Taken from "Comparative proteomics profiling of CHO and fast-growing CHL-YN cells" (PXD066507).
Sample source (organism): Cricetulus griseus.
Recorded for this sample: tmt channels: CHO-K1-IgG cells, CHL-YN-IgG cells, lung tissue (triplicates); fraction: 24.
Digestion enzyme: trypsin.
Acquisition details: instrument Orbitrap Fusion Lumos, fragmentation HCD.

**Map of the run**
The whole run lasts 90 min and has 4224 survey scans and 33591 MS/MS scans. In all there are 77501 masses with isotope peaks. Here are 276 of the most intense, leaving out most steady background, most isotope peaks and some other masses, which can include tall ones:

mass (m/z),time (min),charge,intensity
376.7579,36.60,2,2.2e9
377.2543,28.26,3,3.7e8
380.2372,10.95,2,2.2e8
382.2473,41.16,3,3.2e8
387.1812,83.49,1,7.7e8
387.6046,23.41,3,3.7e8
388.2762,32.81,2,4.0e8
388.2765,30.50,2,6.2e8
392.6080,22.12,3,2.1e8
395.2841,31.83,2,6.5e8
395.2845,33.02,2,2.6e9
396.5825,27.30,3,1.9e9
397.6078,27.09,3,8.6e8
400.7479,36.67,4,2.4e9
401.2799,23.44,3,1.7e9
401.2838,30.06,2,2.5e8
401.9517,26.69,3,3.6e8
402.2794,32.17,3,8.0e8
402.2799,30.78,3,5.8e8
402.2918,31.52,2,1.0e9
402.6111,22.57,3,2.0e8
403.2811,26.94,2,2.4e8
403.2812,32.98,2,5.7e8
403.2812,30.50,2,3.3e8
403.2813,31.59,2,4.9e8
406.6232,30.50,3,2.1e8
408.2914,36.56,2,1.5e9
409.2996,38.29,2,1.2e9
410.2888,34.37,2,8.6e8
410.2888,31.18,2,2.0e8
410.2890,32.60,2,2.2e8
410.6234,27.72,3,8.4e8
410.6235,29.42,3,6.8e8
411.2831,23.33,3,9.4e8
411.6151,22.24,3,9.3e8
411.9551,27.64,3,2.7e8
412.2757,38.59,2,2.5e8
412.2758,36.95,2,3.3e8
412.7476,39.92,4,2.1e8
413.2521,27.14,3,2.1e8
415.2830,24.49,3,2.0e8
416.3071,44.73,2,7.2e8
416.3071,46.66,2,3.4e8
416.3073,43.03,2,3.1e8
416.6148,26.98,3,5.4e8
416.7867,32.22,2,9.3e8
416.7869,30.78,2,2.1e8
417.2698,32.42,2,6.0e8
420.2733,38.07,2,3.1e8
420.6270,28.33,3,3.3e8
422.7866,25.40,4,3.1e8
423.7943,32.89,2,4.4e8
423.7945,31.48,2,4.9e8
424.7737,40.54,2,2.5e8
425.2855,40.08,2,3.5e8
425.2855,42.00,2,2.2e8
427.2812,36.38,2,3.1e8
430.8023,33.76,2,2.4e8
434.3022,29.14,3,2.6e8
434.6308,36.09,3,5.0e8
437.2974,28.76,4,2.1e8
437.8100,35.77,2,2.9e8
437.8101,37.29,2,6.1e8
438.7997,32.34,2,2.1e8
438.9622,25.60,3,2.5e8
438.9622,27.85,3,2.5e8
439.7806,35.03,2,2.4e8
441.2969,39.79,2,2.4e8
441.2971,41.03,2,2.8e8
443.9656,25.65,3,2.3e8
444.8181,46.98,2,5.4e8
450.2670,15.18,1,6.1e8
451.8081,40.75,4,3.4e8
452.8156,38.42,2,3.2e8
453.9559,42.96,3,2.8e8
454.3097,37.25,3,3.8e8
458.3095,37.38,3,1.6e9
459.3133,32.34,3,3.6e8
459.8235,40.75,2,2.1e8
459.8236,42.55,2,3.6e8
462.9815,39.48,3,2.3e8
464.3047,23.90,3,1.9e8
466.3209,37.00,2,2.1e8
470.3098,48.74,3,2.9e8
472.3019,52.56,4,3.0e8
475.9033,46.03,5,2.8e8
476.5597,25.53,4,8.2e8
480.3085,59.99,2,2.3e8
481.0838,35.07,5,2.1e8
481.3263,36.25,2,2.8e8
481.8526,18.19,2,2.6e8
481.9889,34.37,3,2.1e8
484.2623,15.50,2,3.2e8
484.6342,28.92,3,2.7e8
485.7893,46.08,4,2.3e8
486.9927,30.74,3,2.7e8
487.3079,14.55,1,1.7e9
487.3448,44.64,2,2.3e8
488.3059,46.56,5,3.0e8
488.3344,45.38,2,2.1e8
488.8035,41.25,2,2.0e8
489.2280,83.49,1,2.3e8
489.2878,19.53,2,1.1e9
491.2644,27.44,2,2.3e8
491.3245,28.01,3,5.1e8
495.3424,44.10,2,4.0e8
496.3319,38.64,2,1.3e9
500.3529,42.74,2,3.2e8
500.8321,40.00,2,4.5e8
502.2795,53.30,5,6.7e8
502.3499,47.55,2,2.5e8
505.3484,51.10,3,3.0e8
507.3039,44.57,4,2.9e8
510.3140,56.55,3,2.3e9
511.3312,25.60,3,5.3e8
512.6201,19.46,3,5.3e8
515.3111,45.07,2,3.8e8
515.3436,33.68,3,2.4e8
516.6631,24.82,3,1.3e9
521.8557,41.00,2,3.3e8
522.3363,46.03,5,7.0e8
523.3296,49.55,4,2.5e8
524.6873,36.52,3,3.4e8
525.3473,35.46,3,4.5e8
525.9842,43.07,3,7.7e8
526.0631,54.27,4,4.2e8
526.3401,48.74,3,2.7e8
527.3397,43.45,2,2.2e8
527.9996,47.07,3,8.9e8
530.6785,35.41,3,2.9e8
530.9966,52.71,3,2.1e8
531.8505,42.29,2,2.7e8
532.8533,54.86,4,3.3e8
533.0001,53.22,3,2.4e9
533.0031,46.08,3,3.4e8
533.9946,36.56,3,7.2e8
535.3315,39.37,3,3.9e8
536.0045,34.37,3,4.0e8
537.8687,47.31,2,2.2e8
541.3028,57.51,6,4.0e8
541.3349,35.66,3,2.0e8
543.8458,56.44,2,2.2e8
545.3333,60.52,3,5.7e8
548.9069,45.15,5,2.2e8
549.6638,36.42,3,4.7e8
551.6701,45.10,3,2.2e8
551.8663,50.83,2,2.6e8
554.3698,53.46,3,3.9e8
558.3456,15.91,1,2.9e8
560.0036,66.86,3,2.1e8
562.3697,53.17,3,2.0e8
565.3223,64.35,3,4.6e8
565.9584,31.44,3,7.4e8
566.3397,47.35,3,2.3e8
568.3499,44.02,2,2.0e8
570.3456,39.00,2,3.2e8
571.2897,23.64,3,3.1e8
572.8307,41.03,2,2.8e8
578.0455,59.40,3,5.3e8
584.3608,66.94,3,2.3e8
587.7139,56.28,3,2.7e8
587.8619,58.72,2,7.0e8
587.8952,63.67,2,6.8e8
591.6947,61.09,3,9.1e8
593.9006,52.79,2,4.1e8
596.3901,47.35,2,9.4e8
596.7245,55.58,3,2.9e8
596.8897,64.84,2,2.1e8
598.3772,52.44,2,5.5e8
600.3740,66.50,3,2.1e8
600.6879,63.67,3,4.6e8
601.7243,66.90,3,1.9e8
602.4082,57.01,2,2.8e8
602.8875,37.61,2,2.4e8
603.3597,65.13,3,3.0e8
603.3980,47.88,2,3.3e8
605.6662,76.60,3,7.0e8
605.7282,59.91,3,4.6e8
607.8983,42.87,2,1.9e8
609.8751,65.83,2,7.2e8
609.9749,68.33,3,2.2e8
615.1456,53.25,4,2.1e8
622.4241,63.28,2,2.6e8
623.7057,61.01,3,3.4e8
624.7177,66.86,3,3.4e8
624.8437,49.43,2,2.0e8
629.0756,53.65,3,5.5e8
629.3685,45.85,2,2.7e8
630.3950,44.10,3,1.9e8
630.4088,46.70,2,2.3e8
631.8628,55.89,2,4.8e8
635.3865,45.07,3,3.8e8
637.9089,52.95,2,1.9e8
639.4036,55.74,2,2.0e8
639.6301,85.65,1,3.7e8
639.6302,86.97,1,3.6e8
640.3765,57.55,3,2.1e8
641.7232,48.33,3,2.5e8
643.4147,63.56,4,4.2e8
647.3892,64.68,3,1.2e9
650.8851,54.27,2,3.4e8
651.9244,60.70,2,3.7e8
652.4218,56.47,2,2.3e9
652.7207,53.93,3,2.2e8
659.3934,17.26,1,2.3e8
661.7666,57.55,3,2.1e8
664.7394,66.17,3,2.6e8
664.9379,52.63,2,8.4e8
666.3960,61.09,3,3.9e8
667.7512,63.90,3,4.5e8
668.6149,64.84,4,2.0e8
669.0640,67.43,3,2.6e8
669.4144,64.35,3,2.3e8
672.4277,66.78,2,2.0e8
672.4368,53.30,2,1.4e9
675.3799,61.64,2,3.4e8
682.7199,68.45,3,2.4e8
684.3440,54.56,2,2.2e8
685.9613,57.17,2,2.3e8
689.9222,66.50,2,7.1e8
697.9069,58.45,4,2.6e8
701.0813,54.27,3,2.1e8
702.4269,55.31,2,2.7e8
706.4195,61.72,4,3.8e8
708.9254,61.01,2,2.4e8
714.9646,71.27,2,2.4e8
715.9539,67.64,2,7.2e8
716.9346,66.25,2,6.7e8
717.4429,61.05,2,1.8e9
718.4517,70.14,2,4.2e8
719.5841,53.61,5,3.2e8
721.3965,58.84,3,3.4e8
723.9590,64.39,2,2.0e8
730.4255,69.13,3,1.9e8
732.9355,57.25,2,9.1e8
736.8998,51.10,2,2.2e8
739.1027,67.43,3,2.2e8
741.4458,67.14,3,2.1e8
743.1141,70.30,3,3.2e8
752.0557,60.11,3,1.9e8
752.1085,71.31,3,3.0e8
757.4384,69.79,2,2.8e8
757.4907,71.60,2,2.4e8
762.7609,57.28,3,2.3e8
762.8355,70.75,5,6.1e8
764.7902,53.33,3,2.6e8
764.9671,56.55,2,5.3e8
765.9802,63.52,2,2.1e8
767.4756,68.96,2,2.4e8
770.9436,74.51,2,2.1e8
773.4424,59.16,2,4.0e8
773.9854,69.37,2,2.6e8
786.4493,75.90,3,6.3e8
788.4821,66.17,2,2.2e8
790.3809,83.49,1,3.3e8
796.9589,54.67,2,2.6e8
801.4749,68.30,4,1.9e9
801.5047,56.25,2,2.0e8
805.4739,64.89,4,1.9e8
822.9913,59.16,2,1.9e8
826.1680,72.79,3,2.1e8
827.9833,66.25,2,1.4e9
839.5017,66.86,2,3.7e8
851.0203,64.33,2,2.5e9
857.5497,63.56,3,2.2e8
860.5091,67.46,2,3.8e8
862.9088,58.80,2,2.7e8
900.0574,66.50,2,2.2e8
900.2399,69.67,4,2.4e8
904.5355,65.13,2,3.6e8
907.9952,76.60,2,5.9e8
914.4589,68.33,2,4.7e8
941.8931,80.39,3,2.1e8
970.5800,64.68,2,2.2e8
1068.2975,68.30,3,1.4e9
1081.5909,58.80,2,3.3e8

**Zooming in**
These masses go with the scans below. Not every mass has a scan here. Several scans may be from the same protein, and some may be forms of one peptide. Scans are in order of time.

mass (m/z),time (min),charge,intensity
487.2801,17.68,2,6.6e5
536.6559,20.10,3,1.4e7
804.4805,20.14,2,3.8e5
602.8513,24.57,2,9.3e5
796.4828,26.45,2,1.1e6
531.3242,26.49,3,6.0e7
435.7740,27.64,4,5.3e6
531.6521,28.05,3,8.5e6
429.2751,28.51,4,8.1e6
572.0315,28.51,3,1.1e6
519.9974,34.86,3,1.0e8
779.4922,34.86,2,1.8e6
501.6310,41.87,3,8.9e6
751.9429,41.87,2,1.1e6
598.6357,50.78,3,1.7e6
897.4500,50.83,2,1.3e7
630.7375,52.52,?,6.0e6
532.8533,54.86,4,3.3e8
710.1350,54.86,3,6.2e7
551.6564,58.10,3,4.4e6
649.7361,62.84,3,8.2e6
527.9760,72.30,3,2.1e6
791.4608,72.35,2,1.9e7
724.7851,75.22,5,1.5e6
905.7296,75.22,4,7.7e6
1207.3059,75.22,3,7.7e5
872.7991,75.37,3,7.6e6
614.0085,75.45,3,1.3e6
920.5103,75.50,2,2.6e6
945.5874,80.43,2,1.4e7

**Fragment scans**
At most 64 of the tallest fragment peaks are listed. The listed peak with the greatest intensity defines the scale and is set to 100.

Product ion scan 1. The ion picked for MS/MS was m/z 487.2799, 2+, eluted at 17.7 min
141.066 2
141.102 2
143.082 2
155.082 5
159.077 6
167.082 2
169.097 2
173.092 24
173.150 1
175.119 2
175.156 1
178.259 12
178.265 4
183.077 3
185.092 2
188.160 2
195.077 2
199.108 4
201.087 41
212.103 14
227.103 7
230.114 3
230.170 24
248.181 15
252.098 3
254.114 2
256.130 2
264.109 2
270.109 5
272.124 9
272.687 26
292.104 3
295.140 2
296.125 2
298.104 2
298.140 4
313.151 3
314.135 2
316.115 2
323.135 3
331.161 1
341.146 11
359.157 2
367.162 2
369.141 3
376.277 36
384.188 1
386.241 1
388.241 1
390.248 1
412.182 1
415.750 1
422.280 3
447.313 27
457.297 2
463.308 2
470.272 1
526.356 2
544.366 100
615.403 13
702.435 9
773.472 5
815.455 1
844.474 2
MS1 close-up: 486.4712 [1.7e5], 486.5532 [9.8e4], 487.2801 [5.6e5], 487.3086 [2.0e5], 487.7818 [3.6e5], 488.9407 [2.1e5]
Matched peaks:
376.277 y1 +K[TMT6plex]
447.313 y2 +A
544.366 y3 +P
615.403 y4 +A
702.435 y5 +S
773.472 y6 +A
201.087 b2 +AE
272.124 b3 +A
359.157 b4 +S
526.356 y3-H2O
183.077 b2-H2O
254.114 b3-H2O
341.146 b4-H2O
412.182 b5-H2O
173.092 a2
331.161 a4
141.066 int AS-H2O
141.102 int AP-CO
159.077 int AS
169.097 int AP
212.103 int ASA-H2O
230.114 int ASA
256.130 int SAP
230.170 cleaved tag
Candidate: AEASAPAK[TMT6plex] [near certain]

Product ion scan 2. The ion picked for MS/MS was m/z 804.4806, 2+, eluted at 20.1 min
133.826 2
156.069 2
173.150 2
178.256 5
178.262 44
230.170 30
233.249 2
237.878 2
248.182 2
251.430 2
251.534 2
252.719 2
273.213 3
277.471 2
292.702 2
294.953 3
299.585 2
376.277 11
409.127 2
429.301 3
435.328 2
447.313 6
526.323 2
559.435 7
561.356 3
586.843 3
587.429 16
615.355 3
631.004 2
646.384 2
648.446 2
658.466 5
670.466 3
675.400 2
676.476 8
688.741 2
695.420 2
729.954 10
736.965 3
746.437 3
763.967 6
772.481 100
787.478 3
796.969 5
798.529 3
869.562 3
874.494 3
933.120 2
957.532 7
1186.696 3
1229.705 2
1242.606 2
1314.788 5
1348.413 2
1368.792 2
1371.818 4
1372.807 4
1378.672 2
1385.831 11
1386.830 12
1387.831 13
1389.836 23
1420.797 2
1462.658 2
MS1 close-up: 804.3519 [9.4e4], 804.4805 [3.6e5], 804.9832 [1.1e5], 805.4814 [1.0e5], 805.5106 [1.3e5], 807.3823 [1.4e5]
Matched peaks:
376.277 y1 +K[TMT6plex]
447.313 y2 +A
561.356 y3 +N
675.400 y4 +N
746.437 y5 +A
874.494 y6 +Q
587.429 b1 +[TMT6plex]-K[TMT6plex]
429.301 y2-H2O
957.532 y7-CH4SO
670.466 b2-CH4SO
798.529 b3-CH4SO
869.562 b4-CH4SO
559.435 a1
772.481 precursor-CH4SO 2+
230.170 cleaved tag
Candidate: [TMT6plex]-K[TMT6plex]M[Oxidation]QANNAK[TMT6plex] [very likely]

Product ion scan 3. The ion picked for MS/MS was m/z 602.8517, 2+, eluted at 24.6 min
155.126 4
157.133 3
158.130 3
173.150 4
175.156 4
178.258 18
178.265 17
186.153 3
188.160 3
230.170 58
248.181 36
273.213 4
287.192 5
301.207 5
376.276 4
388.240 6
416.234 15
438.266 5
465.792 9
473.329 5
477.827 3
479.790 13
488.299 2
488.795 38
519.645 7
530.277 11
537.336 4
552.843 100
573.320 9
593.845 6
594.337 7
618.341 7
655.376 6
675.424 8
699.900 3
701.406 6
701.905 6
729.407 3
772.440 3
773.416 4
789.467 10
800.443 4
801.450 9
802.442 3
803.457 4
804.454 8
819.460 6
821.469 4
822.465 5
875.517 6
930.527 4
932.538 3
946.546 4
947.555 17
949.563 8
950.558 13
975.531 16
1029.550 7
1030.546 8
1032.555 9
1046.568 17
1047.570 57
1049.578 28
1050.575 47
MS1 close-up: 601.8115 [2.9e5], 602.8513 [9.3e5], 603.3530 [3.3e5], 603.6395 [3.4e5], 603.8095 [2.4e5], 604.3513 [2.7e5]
Matched peaks:
376.276 y1 +K[TMT6plex]
675.424 y4 +DAL
789.467 y5 +N
301.207 b1 +[TMT6plex]-A
416.234 b2 +D
530.277 b3 +N
772.440 y5-NH3
273.213 a1
388.240 a2
593.845 precursor-H2O 2+
594.337 precursor-NH3 2+
230.170 cleaved tag
Candidate: [TMT6plex]-ADNDALK[TMT6plex] [very likely]

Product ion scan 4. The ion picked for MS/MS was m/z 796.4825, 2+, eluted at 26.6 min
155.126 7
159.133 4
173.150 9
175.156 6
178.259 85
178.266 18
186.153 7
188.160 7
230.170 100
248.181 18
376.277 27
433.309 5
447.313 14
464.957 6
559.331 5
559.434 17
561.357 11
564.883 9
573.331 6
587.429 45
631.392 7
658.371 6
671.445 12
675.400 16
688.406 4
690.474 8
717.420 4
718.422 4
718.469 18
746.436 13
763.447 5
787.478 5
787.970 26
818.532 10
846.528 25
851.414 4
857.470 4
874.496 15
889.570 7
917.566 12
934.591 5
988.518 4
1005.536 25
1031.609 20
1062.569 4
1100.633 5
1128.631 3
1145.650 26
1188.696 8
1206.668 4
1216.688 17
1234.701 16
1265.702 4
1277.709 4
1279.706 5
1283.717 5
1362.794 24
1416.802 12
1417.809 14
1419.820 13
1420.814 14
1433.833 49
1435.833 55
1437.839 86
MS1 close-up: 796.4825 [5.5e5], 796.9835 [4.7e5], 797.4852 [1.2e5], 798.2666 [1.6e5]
Compared with scan 2, the neutral mass is about 16.00 Da lighter. Recurring here: scan 2's b1, y1, y2, y3, y4, y5 and y6.
Matched peaks:
376.277 y1 +K[TMT6plex]
447.313 y2 +A
561.357 y3 +N
675.400 y4 +N
746.436 y5 +A
874.496 y6 +Q
1005.536 y7 +M
587.429 b1 +[TMT6plex]-K[TMT6plex]
718.469 b2 +M
846.528 b3 +Q
917.566 b4 +A
1031.609 b5 +N
1145.650 b6 +N
573.331 b6 2+
1216.688 b7 +A
658.371 y4-NH3
857.470 y6-NH3
988.518 y7-NH3
1128.631 b6-NH3
559.434 a1
690.474 a2
818.532 a3
889.570 a4
1188.696 a7
787.478 precursor-H2O 2+
787.970 precursor-NH3 2+
230.170 cleaved tag
Candidate: [TMT6plex]-K[TMT6plex]MQANNAK[TMT6plex] [near certain]

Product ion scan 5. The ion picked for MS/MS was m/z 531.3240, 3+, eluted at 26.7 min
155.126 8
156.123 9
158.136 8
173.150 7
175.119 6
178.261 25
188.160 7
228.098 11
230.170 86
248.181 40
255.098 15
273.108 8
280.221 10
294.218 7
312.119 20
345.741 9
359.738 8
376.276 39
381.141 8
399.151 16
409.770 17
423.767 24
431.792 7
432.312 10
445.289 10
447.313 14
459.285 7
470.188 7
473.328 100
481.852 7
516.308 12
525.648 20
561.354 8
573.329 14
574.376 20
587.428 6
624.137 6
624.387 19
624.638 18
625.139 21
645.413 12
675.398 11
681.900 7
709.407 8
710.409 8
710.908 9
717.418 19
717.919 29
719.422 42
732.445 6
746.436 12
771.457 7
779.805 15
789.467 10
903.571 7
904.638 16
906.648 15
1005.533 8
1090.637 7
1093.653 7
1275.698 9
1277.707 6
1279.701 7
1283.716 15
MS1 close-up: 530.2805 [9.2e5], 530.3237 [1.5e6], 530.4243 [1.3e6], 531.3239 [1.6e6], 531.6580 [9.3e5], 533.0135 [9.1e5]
The same neutral mass as scan 4, at another charge and at about the same time. Recurring here: scan 4's b1, b6 2+, y1, y2, y3, y4, y5 and y7.
Matched peaks:
376.276 y1 +K[TMT6plex]
447.313 y2 +A
561.354 y3 +N
675.398 y4 +N
746.436 y5 +A
1005.533 y7 +MQ
587.428 b1 +[TMT6plex]-K[TMT6plex]
294.218 b1 2+
359.738 b2 2+ +M
423.767 b3 2+ +Q
459.285 b4 2+ +A
516.308 b5 2+ +N
573.329 b6 2+ +N
525.648 precursor-NH3 3+
230.170 cleaved tag
Candidate: [TMT6plex]-K[TMT6plex]MQANNAK[TMT6plex] [near certain]

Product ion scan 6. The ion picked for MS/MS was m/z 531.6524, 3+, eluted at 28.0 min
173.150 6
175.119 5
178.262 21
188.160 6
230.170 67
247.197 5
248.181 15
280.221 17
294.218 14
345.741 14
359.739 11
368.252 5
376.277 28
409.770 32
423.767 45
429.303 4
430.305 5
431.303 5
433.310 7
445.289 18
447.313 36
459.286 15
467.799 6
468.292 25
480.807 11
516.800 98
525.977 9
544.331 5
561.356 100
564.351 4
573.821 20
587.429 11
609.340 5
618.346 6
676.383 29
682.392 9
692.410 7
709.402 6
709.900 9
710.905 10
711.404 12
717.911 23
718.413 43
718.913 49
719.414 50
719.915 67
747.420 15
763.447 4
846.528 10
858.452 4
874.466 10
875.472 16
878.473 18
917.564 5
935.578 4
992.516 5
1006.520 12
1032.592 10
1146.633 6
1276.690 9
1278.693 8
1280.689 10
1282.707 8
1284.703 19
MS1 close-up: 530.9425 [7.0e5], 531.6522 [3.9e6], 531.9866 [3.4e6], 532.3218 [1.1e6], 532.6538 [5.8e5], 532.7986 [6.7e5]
Matched peaks:
376.277 y1 +K[TMT6plex]
447.313 y2 +A
561.356 y3 +N
875.472 y6 +EAN
1006.520 y7 +M
587.429 b1 +[TMT6plex]-K[TMT6plex]
294.218 b1 2+
359.739 b2 2+ +M
1032.592 b5 +EAN
516.800 b5 2+
1146.633 b6 +N
573.821 b6 2+
609.340 b7 2+ +A
429.303 y2-H2O
544.331 y3-NH3
858.452 y6-NH3
525.977 precursor-NH3 3+
230.170 cleaved tag
Candidate: [TMT6plex]-K[TMT6plex]MEANNAK[TMT6plex] [near certain]

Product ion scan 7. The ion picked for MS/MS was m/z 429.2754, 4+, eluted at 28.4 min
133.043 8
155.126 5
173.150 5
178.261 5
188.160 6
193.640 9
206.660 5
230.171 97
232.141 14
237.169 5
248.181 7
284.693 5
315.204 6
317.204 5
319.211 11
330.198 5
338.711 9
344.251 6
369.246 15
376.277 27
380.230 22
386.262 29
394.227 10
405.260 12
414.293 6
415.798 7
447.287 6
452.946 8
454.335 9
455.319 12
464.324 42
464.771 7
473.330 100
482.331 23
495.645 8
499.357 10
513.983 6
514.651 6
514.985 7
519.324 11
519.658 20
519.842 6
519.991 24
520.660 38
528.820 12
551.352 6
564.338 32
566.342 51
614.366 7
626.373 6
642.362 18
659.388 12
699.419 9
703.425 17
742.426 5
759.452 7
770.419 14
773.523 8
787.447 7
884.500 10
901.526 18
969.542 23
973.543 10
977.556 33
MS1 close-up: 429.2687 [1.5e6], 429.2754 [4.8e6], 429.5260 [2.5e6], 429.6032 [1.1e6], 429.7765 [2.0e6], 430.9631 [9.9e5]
Matched peaks:
376.277 y1 +K[TMT6plex]
473.330 y2 +P
237.169 y2 2+
415.798 y3 2+ +K[TMT6plex]
464.324 y4 2+ +P
193.640 b1 2+ +[TMT6plex]-R
499.357 b2 +L
659.388 b3 +C[Carbamidomethyl]
330.198 b3 2+
787.447 b4 +Q
394.227 b4 2+
884.500 b5 +P
455.319 y2-H2O
519.842 y5-NH3 2+
482.331 b2-NH3
642.362 b3-NH3
770.419 b4-NH3
759.452 a4
133.043 imm C(cam)
230.171 cleaved tag
Candidate: [TMT6plex]-RLC[Carbamidomethyl]QPK[TMT6plex]PK[TMT6plex] [near certain]

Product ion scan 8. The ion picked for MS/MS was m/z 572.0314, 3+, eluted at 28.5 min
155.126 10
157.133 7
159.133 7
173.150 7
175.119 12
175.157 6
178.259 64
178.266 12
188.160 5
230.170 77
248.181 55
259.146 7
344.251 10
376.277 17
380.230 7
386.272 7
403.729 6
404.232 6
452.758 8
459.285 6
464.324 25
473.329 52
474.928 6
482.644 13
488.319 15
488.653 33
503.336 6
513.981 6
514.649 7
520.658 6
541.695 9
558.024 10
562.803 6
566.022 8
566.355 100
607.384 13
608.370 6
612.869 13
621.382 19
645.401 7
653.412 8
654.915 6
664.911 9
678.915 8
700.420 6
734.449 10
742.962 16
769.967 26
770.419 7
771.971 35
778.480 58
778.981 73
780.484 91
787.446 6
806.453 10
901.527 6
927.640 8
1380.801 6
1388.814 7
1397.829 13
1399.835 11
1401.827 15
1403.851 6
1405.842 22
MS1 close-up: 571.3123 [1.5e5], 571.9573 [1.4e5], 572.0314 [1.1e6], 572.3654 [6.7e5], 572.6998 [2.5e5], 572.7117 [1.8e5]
The same neutral mass as scan 7, at another charge and at about the same time. The peaks in common include that scan's b4, y1, y2 and y4 2+.
Matched peaks:
376.277 y1 +K[TMT6plex]
473.329 y2 +P
927.640 y4 +PK[TMT6plex]
464.324 y4 2+
608.370 y6 2+ +C[Carbamidomethyl]Q
664.911 y7 2+ +L
386.272 b1 +[TMT6plex]-R
787.446 b4 +LC[Carbamidomethyl]Q
621.382 b6 2+ +PK[TMT6plex]
770.419 b4-NH3
612.869 b6-NH3 2+
566.022 precursor-H2O 3+
566.355 precursor-NH3 3+
230.170 cleaved tag
Candidate: [TMT6plex]-RLC[Carbamidomethyl]QPK[TMT6plex]PK[TMT6plex] [near certain]

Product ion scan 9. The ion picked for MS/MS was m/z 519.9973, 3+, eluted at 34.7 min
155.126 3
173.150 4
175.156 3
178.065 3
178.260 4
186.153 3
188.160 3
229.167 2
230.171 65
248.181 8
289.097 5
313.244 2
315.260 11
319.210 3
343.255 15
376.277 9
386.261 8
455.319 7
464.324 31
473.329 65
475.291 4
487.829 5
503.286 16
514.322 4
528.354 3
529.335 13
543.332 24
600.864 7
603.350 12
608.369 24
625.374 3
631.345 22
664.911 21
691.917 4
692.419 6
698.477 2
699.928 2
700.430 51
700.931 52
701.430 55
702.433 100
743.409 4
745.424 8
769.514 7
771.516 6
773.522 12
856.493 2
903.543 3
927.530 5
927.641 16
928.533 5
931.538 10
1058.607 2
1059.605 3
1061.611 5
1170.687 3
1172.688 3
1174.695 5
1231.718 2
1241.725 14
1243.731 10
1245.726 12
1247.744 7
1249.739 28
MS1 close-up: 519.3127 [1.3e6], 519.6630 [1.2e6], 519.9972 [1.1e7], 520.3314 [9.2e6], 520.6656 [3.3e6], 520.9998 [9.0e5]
Relative to scan 8, the neutral mass is about 156.10 Da lighter. Recurring here: scan 8's y1, y2, y4, y4 2+ and y6 2+. Shifted by that mass, divided by the ion's charge: that scan's b4 to 631.345 (b3 here), b6 2+ to 543.332 (b5 2+ here).
Matched peaks:
376.277 y1 +K[TMT6plex]
473.329 y2 +P
927.641 y4 +PK[TMT6plex]
464.324 y4 2+
528.354 y5 2+ +Q
608.369 y6 2+ +C[Carbamidomethyl]
343.255 b1 +[TMT6plex]-L
503.286 b2 +C[Carbamidomethyl]
631.345 b3 +Q
543.332 b5 2+ +PK[TMT6plex]
455.319 y2-H2O
315.260 a1
475.291 a2
603.350 a3
514.322 precursor-NH3 3+
743.409 int C[Carbamidomethyl]QPK[TMT6plex]
230.171 cleaved tag
Candidate: [TMT6plex]-LC[Carbamidomethyl]QPK[TMT6plex]PK[TMT6plex] [near certain]

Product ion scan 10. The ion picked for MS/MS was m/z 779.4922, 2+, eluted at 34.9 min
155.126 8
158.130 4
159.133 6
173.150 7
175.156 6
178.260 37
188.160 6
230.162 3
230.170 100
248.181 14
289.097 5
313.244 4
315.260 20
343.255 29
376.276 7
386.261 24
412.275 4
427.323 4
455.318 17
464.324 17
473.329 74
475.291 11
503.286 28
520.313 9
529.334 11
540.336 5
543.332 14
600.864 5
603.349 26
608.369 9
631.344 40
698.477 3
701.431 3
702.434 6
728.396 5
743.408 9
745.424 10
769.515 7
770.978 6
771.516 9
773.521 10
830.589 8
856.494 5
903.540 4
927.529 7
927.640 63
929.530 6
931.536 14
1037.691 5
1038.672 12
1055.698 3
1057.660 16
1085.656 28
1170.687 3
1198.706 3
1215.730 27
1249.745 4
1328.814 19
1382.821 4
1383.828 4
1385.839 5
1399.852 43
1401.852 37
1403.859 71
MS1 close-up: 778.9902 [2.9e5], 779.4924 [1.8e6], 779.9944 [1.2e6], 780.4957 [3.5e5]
The same neutral mass as scan 9, at another charge and at about the same time. Shared peaks include that scan's b2, b3, b5 2+, y1, y2, y4, y4 2+ and y6 2+.
Matched peaks:
376.276 y1 +K[TMT6plex]
473.329 y2 +P
830.589 y3 +K[TMT6plex]
927.640 y4 +P
464.324 y4 2+
1055.698 y5 +Q
1215.730 y6 +C[Carbamidomethyl]
608.369 y6 2+
343.255 b1 +[TMT6plex]-L
503.286 b2 +C[Carbamidomethyl]
631.344 b3 +Q
728.396 b4 +P
1085.656 b5 +K[TMT6plex]
543.332 b5 2+
455.318 y2-H2O
1038.672 y5-NH3
1198.706 y6-NH3
315.260 a1
475.291 a2
603.349 a3
1057.660 a5
770.978 precursor-NH3 2+
289.097 int C[Carbamidomethyl]Q
743.408 int C[Carbamidomethyl]QPK[TMT6plex]
230.170 cleaved tag
Candidate: [TMT6plex]-LC[Carbamidomethyl]QPK[TMT6plex]PK[TMT6plex] [near certain]

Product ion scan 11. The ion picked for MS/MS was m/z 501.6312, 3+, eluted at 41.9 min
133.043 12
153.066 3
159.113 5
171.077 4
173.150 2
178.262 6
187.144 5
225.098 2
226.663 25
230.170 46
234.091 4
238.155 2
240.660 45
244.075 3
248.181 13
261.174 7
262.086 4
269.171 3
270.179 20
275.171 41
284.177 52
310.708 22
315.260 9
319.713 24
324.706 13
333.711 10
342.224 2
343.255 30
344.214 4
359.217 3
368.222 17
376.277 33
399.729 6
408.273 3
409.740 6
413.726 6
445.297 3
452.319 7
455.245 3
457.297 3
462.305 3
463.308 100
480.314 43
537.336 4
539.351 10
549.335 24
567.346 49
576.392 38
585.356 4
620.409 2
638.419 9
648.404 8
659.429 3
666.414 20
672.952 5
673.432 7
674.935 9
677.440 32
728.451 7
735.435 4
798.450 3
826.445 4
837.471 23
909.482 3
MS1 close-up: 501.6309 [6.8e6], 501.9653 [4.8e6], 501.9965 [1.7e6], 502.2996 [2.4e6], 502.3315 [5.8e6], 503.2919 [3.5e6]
Matched peaks:
376.277 y1 +K[TMT6plex]
463.308 y2 +S
576.392 y3 +L
677.440 y4 +T
837.471 y5 +C[Carbamidomethyl]
343.255 b1 +[TMT6plex]-L
480.314 b2 +H
240.660 b2 2+
567.346 b3 +S
284.177 b3 2+
666.414 b4 +V
333.711 b4 2+
826.445 b5 +C[Carbamidomethyl]
413.726 b5 2+
445.297 y2-H2O
659.429 y4-H2O
462.305 b2-H2O
549.335 b3-H2O
275.171 b3-H2O 2+
648.404 b4-H2O
324.706 b4-H2O 2+
909.482 b6-H2O
455.245 b6-H2O 2+
315.260 a1
452.319 a2
539.351 a3
638.419 a4
798.450 a5
225.098 int HS
234.091 int C[Carbamidomethyl]T-CO
244.075 int C[Carbamidomethyl]T-H2O
262.086 int C[Carbamidomethyl]T
133.043 imm C(cam)
230.170 cleaved tag
Candidate: [TMT6plex]-LHSVC[Carbamidomethyl]TLSK[TMT6plex] [near certain]

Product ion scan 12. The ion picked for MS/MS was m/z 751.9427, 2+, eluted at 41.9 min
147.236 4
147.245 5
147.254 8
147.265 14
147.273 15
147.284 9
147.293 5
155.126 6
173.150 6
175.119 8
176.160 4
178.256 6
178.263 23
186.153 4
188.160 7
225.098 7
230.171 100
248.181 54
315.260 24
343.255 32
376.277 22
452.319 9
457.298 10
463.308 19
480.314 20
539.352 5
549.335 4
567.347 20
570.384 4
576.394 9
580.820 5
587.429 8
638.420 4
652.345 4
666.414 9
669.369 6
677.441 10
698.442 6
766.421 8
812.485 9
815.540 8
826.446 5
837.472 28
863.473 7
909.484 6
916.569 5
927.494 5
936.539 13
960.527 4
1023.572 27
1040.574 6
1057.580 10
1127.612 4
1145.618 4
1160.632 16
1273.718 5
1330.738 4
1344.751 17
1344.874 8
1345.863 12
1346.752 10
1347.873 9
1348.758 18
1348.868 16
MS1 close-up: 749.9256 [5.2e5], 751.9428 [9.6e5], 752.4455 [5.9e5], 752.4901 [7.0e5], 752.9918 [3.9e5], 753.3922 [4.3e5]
The same neutral mass as scan 11, in a different charge state and at about the same time. Recurring here: that scan's b3, b4, b5, y1, y2, y3, y4 and y5.
Matched peaks:
376.277 y1 +K[TMT6plex]
463.308 y2 +S
576.394 y3 +L
677.441 y4 +T
837.472 y5 +C[Carbamidomethyl]
936.539 y6 +V
1023.572 y7 +S
1160.632 y8 +H
580.820 y8 2+
343.255 b1 +[TMT6plex]-L
480.314 b2 +H
567.347 b3 +S
666.414 b4 +V
826.446 b5 +C[Carbamidomethyl]
927.494 b6 +T
1040.574 b7 +L
1127.612 b8 +S
549.335 b3-H2O
909.484 b6-H2O
315.260 a1
452.319 a2
539.352 a3
638.420 a4
230.171 cleaved tag
Candidate: [TMT6plex]-LHSVC[Carbamidomethyl]TLSK[TMT6plex] [near certain]

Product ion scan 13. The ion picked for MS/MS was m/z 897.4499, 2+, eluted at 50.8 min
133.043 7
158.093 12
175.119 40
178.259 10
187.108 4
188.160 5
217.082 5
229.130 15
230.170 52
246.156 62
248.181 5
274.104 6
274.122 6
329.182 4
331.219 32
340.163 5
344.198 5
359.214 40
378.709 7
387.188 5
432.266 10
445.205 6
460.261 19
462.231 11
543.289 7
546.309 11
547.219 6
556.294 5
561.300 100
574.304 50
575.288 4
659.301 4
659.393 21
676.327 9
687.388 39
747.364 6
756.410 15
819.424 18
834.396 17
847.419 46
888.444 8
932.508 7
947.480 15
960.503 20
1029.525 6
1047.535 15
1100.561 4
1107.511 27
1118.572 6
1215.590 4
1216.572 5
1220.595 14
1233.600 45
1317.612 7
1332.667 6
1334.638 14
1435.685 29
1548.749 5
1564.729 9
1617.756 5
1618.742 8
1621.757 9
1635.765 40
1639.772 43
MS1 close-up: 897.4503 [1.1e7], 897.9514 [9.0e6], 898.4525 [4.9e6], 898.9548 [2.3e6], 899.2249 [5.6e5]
Matched peaks:
175.119 y1 +R
246.156 y2 +A
462.231 y4 +SE
561.300 y5 +V
676.327 y6 +D
747.364 y7 +A
834.396 y8 +S
947.480 y9 +L
1107.511 y10 +C[Carbamidomethyl]
1220.595 y11 +L
1334.638 y12 +N
1435.685 y13 +T
359.214 b1 +[TMT6plex]-E
460.261 b2 +T
574.304 b3 +N
687.388 b4 +L
847.419 b5 +C[Carbamidomethyl]
960.503 b6 +L
1047.535 b7 +S
1118.572 b8 +A
1233.600 b9 +D
1332.667 b10 +V
1548.749 b12 +SE
158.093 y1-NH3
229.130 y2-NH3
445.205 y4-NH3
543.289 y5-H2O
659.301 y6-NH3
1317.612 y12-NH3
556.294 b3-H2O
1029.525 b7-H2O
1100.561 b8-H2O
1215.590 b9-H2O
1216.572 b9-NH3
331.219 a1
432.266 a2
546.309 a3
659.393 a4
819.424 a5
932.508 a6
888.444 precursor-H2O 2+
187.108 int VS
217.082 int SE
274.104 int SAD
274.122 int LC[Carbamidomethyl]
329.182 int TNL
387.188 int LSAD
133.043 imm C(cam)
230.170 cleaved tag
Candidate: [TMT6plex]-ETNLC[Carbamidomethyl]LSADVSEAR [near certain]

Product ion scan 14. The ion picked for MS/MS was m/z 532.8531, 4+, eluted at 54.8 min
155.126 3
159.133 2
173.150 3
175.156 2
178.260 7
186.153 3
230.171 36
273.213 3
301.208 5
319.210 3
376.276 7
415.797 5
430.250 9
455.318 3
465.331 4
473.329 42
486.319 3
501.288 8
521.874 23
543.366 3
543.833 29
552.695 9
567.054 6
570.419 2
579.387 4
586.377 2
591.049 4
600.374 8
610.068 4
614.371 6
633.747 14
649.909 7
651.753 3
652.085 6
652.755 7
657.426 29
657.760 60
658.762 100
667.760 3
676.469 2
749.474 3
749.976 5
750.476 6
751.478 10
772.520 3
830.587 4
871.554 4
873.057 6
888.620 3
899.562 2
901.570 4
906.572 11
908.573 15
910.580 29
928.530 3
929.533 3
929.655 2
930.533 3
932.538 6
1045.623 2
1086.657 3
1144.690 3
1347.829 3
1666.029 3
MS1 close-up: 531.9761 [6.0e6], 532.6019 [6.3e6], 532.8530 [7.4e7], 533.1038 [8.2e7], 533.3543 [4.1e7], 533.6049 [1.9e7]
Matched peaks:
376.276 y1 +K[TMT6plex]
473.329 y2 +P
830.587 y3 +K[TMT6plex]
415.797 y3 2+
929.655 y4 +V
465.331 y4 2+
521.874 y5 2+ +L
579.387 y6 2+ +D
567.054 y9 3+ +AIK[TMT6plex]
610.068 y10 3+ +E
301.208 b1 +[TMT6plex]-A
430.250 b2 +E
501.288 b3 +A
614.371 b4 +I
486.319 b5 2+ +K[TMT6plex]
1086.657 b6 +D
543.833 b6 2+
600.374 b7 2+ +L
649.909 b8 2+ +V
552.695 b9 3+ +K[TMT6plex]
455.318 y2-H2O
273.213 a1
586.377 a4
570.419 int LVK[TMT6plex]
230.171 cleaved tag
Candidate: [TMT6plex]-AEAIK[TMT6plex]DLVK[TMT6plex]PK[TMT6plex] [near certain]

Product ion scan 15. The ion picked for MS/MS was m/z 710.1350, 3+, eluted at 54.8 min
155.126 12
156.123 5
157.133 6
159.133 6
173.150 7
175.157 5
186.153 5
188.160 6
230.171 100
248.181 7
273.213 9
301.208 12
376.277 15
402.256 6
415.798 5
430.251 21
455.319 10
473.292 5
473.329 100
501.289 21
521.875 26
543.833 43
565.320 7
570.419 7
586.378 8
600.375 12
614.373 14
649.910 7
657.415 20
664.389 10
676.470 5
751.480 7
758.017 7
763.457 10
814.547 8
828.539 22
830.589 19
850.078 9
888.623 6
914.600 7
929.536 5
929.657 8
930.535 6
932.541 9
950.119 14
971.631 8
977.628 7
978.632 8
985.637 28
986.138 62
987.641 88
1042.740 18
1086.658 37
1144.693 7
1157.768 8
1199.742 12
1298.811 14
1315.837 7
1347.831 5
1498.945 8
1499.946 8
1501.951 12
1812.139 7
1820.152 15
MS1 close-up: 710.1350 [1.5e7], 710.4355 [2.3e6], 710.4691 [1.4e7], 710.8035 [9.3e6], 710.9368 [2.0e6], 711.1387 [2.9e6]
The same neutral mass as scan 14, at another charge and at about the same time. Recurring here: that scan's b7 2+, b8 2+, y1, y2, y3, y3 2+, y4 and y5 2+.
Matched peaks:
376.277 y1 +K[TMT6plex]
473.329 y2 +P
830.589 y3 +K[TMT6plex]
415.798 y3 2+
929.657 y4 +V
1042.740 y5 +L
521.875 y5 2+
1157.768 y6 +D
758.017 y7 2+ +K[TMT6plex]
850.078 y9 2+ +AI
914.600 y10 2+ +E
301.208 b1 +[TMT6plex]-A
430.251 b2 +E
501.289 b3 +A
614.373 b4 +I
971.631 b5 +K[TMT6plex]
1086.658 b6 +D
543.833 b6 2+
1199.742 b7 +L
600.375 b7 2+
1298.811 b8 +V
649.910 b8 2+
828.539 b9 2+ +K[TMT6plex]
455.319 y2-H2O
273.213 a1
402.256 a2
473.292 a3
586.378 a4
570.419 int LVK[TMT6plex]
657.415 int AIK[TMT6plex]D
230.171 cleaved tag
Candidate: [TMT6plex]-AEAIK[TMT6plex]DLVK[TMT6plex]PK[TMT6plex] [near certain]

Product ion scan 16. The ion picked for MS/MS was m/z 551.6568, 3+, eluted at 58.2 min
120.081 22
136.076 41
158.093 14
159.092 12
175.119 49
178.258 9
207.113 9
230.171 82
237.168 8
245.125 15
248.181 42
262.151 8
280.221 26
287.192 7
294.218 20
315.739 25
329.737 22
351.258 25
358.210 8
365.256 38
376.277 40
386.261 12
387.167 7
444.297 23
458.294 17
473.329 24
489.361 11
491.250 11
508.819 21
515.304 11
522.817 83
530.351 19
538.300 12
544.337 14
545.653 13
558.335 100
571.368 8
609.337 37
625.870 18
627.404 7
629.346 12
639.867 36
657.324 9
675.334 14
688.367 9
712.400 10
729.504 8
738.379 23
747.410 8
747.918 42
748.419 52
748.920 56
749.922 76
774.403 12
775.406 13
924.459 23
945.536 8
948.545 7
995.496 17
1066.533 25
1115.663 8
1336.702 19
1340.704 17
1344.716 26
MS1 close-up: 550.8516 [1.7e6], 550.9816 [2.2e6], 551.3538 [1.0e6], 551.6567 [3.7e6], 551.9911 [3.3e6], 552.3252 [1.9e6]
Matched peaks:
175.119 y1 +R
262.151 y2 +S
538.300 y4 +YL
609.337 y5 +A
738.379 y6 +E
924.459 y7 +W
995.496 y8 +A
1066.533 y9 +A
294.218 b1 2+ +[TMT6plex]-K[TMT6plex]
329.737 b2 2+ +A
729.504 b3 +A
365.256 b3 2+
458.294 b4 2+ +W
522.817 b5 2+ +E
1115.663 b6 +A
558.335 b6 2+
639.867 b7 2+ +Y
158.093 y1-NH3
245.125 y2-NH3
358.210 y3-NH3
545.653 precursor-H2O 3+
387.167 int AWE
136.076 imm Y
159.092 imm W
230.171 cleaved tag
Candidate: [TMT6plex]-K[TMT6plex]AAWEAYLSR [near certain]

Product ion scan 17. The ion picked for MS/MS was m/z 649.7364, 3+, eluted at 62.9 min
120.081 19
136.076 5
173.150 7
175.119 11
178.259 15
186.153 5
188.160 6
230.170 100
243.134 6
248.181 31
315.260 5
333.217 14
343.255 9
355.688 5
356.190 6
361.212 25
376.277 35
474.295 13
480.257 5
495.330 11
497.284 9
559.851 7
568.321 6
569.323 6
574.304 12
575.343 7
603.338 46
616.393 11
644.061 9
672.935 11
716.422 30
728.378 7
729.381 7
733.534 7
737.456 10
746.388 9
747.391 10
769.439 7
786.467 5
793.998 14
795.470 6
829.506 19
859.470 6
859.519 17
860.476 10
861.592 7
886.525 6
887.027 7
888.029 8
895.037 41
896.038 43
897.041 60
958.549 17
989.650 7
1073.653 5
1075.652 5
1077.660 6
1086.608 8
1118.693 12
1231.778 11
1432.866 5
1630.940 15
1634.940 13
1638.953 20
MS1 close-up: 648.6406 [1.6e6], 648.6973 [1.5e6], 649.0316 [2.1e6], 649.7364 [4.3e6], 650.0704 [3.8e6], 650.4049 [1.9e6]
Matched peaks:
376.277 y1 +K[TMT6plex]
733.534 y2 +K[TMT6plex]
861.592 y3 +Q
989.650 y4 +Q
495.330 y4 2+
1118.693 y5 +E
559.851 y5 2+
1231.778 y6 +L
616.393 y6 2+
672.935 y7 2+ +I
737.456 y8 2+ +E
793.998 y9 2+ +L
361.212 b1 +[TMT6plex]-M
474.295 b2 +L
603.338 b3 +E
716.422 b4 +I
829.506 b5 +L
958.549 b6 +E
1086.608 b7 +Q
786.467 b9 2+ +QK[TMT6plex]
333.217 a1
575.343 a3
644.061 precursor-NH3 3+
230.170 cleaved tag
Candidate: [TMT6plex]-MLEILEQQK[TMT6plex]K[TMT6plex] [near certain]
Probable second peptide in the scan: [TMT6plex]-SSGPTSLFAVTVAPPGAR (3+, m/z 648.70): y1 175.119, y5 497.284, y6 568.321, b6 746.388, b7 859.470

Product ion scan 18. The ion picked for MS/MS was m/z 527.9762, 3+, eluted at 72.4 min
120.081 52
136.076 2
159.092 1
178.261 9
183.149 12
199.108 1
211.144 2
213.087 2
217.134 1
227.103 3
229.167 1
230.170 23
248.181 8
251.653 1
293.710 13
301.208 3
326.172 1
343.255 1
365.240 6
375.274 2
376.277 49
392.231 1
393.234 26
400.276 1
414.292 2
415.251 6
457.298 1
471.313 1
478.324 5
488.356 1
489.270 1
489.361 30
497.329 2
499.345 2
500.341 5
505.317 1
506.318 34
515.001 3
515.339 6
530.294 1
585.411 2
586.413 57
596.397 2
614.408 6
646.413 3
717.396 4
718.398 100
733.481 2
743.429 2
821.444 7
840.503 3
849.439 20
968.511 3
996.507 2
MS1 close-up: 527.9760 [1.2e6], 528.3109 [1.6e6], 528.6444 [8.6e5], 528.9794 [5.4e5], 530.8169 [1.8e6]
Matched peaks:
376.277 y1 +K[TMT6plex]
489.361 y2 +I
586.413 y3 +P
293.710 y3 2+
733.481 y4 +F
393.234 b1 +[TMT6plex]-Y
506.318 b2 +L
718.398 b4 +PD
849.439 b5 +M
996.507 b6 +F
530.294 y7-NH3 2+
365.240 a1
478.324 a2
821.444 a5
968.511 a6
183.149 int LP-CO
211.144 int LP
213.087 int PD
326.172 int LPD
120.081 imm F
136.076 imm Y
230.170 cleaved tag
Candidate: [TMT6plex]-YLPDMFPIK[TMT6plex] [near certain]

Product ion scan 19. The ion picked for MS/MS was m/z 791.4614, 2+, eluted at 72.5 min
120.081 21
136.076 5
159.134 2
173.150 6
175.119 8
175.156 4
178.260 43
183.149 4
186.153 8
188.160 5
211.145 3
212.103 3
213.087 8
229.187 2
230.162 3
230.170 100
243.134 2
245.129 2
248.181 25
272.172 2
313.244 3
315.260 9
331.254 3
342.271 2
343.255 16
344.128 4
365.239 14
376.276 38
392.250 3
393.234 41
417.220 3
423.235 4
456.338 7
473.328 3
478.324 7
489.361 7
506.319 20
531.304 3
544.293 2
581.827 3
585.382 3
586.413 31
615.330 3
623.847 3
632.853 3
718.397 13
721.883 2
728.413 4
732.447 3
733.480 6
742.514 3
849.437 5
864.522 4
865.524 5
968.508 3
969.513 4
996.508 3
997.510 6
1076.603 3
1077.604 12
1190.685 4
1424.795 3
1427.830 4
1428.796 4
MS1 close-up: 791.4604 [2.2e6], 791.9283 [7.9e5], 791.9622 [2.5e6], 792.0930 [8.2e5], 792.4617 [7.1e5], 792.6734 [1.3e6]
Same neutral mass as scan 18, in a different charge state and at about the same time. Recurring here: that scan's b2, b4, b5, b6, y1, y2, y3 and y4.
Matched peaks:
376.276 y1 +K[TMT6plex]
489.361 y2 +I
586.413 y3 +P
733.480 y4 +F
864.522 y5 +M
1076.603 y7 +PD
393.234 b1 +[TMT6plex]-Y
506.319 b2 +L
718.397 b4 +PD
849.437 b5 +M
996.508 b6 +F
365.239 a1
478.324 a2
968.508 a6
344.128 int PDM
120.081 imm F
136.076 imm Y
230.170 cleaved tag
Candidate: [TMT6plex]-YLPDMFPIK[TMT6plex] [near certain]

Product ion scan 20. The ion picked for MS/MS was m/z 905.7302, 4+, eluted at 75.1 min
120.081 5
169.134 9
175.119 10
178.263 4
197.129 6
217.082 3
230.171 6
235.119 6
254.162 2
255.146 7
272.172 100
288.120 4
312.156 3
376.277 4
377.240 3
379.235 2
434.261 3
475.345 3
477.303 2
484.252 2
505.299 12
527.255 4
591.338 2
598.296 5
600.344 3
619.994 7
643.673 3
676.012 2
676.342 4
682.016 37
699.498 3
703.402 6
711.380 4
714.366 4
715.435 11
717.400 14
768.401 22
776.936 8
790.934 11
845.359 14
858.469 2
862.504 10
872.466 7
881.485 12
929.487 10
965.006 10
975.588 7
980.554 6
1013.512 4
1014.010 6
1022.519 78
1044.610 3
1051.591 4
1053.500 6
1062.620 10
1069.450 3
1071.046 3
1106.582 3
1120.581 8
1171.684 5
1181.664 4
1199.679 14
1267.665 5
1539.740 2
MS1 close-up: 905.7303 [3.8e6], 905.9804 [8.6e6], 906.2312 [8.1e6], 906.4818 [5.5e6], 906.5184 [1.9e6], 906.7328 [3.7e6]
Matched peaks:
175.119 y1 +R
272.172 y2 +P
484.252 y4 +PD
598.296 y5 +N
711.380 y6 +L
768.401 y7 +G
881.485 y8 +L
980.554 y9 +V
1051.591 y10 +A
1267.665 y12 +SE
377.240 b1 +[TMT6plex]-F
434.261 b2 +G
505.299 b3 +A
715.435 b5 +PL
862.504 b6 +F
975.588 b7 +L
1062.620 b8 +S
1199.679 b9 +H
600.344 b9 2+
717.400 b11 2+ +PH
790.934 b12 2+ +F
872.466 b13 2+ +Y
929.487 b14 2+ +N
619.994 b14 3+
965.006 b15 2+ +A
643.673 b15 3+
1022.519 b16 2+ +D
682.016 b16 3+
1071.046 b17 2+ +P
714.366 b17 3+
1120.581 b18 2+ +V
254.162 y2-H2O
255.146 y2-NH3
1044.610 b8-H2O
1181.664 b9-H2O
591.338 b9-H2O 2+
1013.512 b16-H2O 2+
1014.010 b16-NH3 2+
477.303 a3
1171.684 a9
169.134 int PV-CO
197.129 int PV
217.082 int SE
235.119 int HP
288.120 int SEA
312.156 int DPV
120.081 imm F
230.171 cleaved tag
Candidate: [TMT6plex]-FGAPLFLSHPHFYNADPVLSEAVLGLNPDPR [near certain]

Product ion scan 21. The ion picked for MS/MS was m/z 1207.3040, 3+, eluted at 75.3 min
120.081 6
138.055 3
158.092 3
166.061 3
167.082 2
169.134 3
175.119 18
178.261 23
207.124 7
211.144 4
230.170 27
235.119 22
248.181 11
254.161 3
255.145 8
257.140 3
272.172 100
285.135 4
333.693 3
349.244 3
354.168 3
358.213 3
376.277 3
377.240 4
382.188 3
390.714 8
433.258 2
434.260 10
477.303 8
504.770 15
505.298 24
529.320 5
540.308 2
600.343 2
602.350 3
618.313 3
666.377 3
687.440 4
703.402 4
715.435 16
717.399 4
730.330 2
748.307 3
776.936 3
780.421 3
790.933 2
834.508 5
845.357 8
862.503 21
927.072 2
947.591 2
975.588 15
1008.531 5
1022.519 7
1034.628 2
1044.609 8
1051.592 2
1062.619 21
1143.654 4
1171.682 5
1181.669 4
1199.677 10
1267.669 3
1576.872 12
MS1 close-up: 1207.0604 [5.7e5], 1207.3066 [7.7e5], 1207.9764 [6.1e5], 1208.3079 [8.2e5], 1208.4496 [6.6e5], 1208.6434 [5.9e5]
The same neutral mass as scan 20, in a different charge state and at about the same time. The peaks in common include that scan's b9 2+, b11 2+, b12 2+, b16 2+, y1, y2, y10 and y12.
Matched peaks:
175.119 y1 +R
272.172 y2 +P
1051.592 y10
1267.669 y12 +SE
1576.872 y15 +PVL
377.240 b1 +[TMT6plex]-F
434.260 b2 +G
505.298 b3 +A
602.350 b4 +P
715.435 b5 +L
862.503 b6 +F
975.588 b7 +L
1062.619 b8 +S
1199.677 b9 +H
600.343 b9 2+
717.399 b11 2+ +PH
790.933 b12 2+ +F
1022.519 b16 2+
158.092 y1-NH3
254.161 y2-H2O
255.145 y2-NH3
780.421 y15-NH3 2+
1044.609 b8-H2O
1181.669 b9-H2O
349.244 a1
477.303 a3
687.440 a5
834.508 a6
947.591 a7
1034.628 a8
1171.682 a9
207.124 int HP-CO
211.144 int PL
235.119 int HP
257.140 int HF-CO
285.135 int HF
358.213 int PLF
382.188 int PHF
730.330 int PHFYNA
120.081 imm F
230.170 cleaved tag
Candidate: [TMT6plex]-FGAPLFLSHPHFYNADPVLSEAVLGLNPDPR [near certain]

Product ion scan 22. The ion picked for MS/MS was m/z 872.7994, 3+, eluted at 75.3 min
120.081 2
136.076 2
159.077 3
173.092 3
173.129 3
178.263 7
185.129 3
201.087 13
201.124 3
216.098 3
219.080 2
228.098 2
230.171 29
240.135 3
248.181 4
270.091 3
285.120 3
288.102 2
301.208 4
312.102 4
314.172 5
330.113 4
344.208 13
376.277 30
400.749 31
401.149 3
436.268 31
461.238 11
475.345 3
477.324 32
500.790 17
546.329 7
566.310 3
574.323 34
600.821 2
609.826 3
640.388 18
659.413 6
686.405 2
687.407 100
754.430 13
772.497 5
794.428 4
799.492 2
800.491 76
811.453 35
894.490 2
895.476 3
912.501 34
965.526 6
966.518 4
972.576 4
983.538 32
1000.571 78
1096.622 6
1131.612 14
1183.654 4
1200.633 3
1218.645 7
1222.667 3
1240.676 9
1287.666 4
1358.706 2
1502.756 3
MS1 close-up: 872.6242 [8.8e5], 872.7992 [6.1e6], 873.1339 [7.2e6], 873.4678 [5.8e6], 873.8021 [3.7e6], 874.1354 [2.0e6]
Matched peaks:
376.277 y1 +K[TMT6plex]
477.324 y2 +T
640.388 y3 +Y
754.430 y4 +N
811.453 y5 +G
912.501 y6 +T
983.538 y7 +A
1096.622 y8 +L
1183.654 y9 +S
1240.676 y10 +G
301.208 b1 +[TMT6plex]-A
461.238 b2 +C[Carbamidomethyl]
574.323 b3 +L
687.407 b4 +L
800.491 b5 +I
1000.571 b7 +AE
1131.612 b8 +M
1218.645 b9 +S
794.428 y5-NH3
894.490 y6-H2O
895.476 y6-NH3
965.526 y7-H2O
966.518 y7-NH3
1222.667 y10-H2O
1200.633 b9-H2O
1287.666 b10-H2O
1358.706 b11-H2O
1502.756 b13-H2O
546.329 a3
659.413 a4
772.497 a5
972.576 a7
159.077 int SA
173.092 int AT
173.129 int SL-CO
185.129 int IA
201.087 int AE
201.124 int SL
216.098 int SAG
219.080 int MS
314.172 int IAE
136.076 imm Y
230.171 cleaved tag
Candidate: [TMT6plex]-AC[Carbamidomethyl]LLIAEMSSAGSLATGNYTK[TMT6plex] [near certain]

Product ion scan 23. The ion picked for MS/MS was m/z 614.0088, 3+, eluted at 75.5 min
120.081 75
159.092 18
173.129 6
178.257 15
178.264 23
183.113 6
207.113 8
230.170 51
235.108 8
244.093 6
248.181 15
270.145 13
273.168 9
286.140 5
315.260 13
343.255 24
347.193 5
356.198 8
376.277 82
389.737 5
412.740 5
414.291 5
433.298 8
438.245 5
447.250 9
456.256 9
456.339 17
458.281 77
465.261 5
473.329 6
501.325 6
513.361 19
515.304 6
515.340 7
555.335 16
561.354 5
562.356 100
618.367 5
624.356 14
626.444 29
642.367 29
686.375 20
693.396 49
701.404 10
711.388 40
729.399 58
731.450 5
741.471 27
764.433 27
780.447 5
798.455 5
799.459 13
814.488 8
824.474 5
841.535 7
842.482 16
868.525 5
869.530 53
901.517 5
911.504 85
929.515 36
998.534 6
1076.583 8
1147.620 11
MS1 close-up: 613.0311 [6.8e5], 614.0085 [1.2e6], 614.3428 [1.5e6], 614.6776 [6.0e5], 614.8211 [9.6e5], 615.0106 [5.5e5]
Matched peaks:
376.277 y1 +K[TMT6plex]
562.356 y2 +W
693.396 y3 +M
764.433 y4 +A
911.504 y5 +F
456.256 y5 2+
998.534 y6 +S
343.255 b1 +[TMT6plex]-I
458.281 b2 +D
555.335 b3 +P
642.367 b4 +S
729.399 b5 +S
842.482 b6 +L
929.515 b7 +S
1076.583 b8 +F
1147.620 b9 +A
273.168 y2-NH3 2+
624.356 b4-H2O
711.388 b5-H2O
824.474 b6-H2O
315.260 a1
701.404 a5
814.488 a6
901.517 a7
207.113 int SF-CO
235.108 int SF
120.081 imm F
159.092 imm W
230.170 cleaved tag
Candidate: [TMT6plex]-IDPSSLSFAMWK[TMT6plex] [near certain]

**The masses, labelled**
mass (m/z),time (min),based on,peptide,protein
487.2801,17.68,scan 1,AEASAPAK[TMT6plex],Large ribosomal subunit protein eL29 (A0A061I857)
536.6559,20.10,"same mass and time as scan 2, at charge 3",[TMT6plex]-K[TMT6plex]M[Oxidation]QANNAK[TMT6plex],Large ribosomal subunit protein eL29 (A0A061I857)
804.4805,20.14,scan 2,[TMT6plex]-K[TMT6plex]M[Oxidation]QANNAK[TMT6plex],Large ribosomal subunit protein eL29 (A0A061I857)
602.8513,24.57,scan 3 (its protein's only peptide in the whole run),[TMT6plex]-ADNDALK[TMT6plex],Rasgrp1 (rests on one peptide)
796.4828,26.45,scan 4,[TMT6plex]-K[TMT6plex]MQANNAK[TMT6plex],Large ribosomal subunit protein eL29 (A0A061I857)
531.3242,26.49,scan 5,[TMT6plex]-K[TMT6plex]MQANNAK[TMT6plex],Large ribosomal subunit protein eL29 (A0A061I857)
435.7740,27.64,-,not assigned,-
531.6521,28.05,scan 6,[TMT6plex]-K[TMT6plex]MEANNAK[TMT6plex],Large ribosomal subunit protein eL29 (A0A061I857) (or a close relative)
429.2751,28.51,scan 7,[TMT6plex]-RLC[Carbamidomethyl]QPK[TMT6plex]PK[TMT6plex],Large ribosomal subunit protein eL29 (A0A061I857)
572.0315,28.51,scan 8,[TMT6plex]-RLC[Carbamidomethyl]QPK[TMT6plex]PK[TMT6plex],Large ribosomal subunit protein eL29 (A0A061I857)
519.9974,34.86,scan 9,[TMT6plex]-LC[Carbamidomethyl]QPK[TMT6plex]PK[TMT6plex],Large ribosomal subunit protein eL29 (A0A061I857)
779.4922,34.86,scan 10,[TMT6plex]-LC[Carbamidomethyl]QPK[TMT6plex]PK[TMT6plex],Large ribosomal subunit protein eL29 (A0A061I857)
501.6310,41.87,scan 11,[TMT6plex]-LHSVC[Carbamidomethyl]TLSK[TMT6plex],Umps
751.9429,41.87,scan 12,[TMT6plex]-LHSVC[Carbamidomethyl]TLSK[TMT6plex],Umps
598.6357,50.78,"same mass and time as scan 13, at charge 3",[TMT6plex]-ETNLC[Carbamidomethyl]LSADVSEAR,Umps
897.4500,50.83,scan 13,[TMT6plex]-ETNLC[Carbamidomethyl]LSADVSEAR,Umps
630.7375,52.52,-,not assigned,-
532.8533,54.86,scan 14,[TMT6plex]-AEAIK[TMT6plex]DLVK[TMT6plex]PK[TMT6plex],Large ribosomal subunit protein eL29 (A0A061I857)
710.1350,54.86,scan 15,[TMT6plex]-AEAIK[TMT6plex]DLVK[TMT6plex]PK[TMT6plex],Large ribosomal subunit protein eL29 (A0A061I857)
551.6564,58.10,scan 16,[TMT6plex]-K[TMT6plex]AAWEAYLSR,Umps
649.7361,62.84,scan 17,[TMT6plex]-MLEILEQQK[TMT6plex]K[TMT6plex],Umps
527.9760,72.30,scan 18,[TMT6plex]-YLPDMFPIK[TMT6plex],SCARB1
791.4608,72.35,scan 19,[TMT6plex]-YLPDMFPIK[TMT6plex],SCARB1
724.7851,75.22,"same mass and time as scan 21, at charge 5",[TMT6plex]-FGAPLFLSHPHFYNADPVLSEAVLGLNPDPR,SCARB1
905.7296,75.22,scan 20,[TMT6plex]-FGAPLFLSHPHFYNADPVLSEAVLGLNPDPR,SCARB1
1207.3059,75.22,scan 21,[TMT6plex]-FGAPLFLSHPHFYNADPVLSEAVLGLNPDPR,SCARB1
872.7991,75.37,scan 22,[TMT6plex]-AC[Carbamidomethyl]LLIAEMSSAGSLATGNYTK[TMT6plex],Umps
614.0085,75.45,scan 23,[TMT6plex]-IDPSSLSFAMWK[TMT6plex],SCARB1
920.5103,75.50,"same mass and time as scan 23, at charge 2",[TMT6plex]-IDPSSLSFAMWK[TMT6plex],SCARB1
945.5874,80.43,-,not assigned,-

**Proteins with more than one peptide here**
- Scans 1, 2, 4, 5, 6, 7, 8, 9, 10, 14 and 15: 6 peptides of Large ribosomal subunit protein eL29 (H671_4g12093, A0A061I857). These scans cover residues 500-507, 513-523, 561-568 and 573-580 of its 600 residues. 1 of the peptides could also come from a close relative.
- Scans 11, 12, 13, 16, 17 and 22: 5 peptides of Uridine 5'-monophosphate synthase (Umps, G3GSP0). These scans cover residues 170-188, 251-264, 364-384 and 468-477 of its 480 residues.
- Scans 18, 19, 20, 21 and 23: 3 peptides of Scavenger receptor class B member 1 (SCARB1, Q60417). These scans cover residues 46-57, 194-202 and 336-366 of its 509 residues.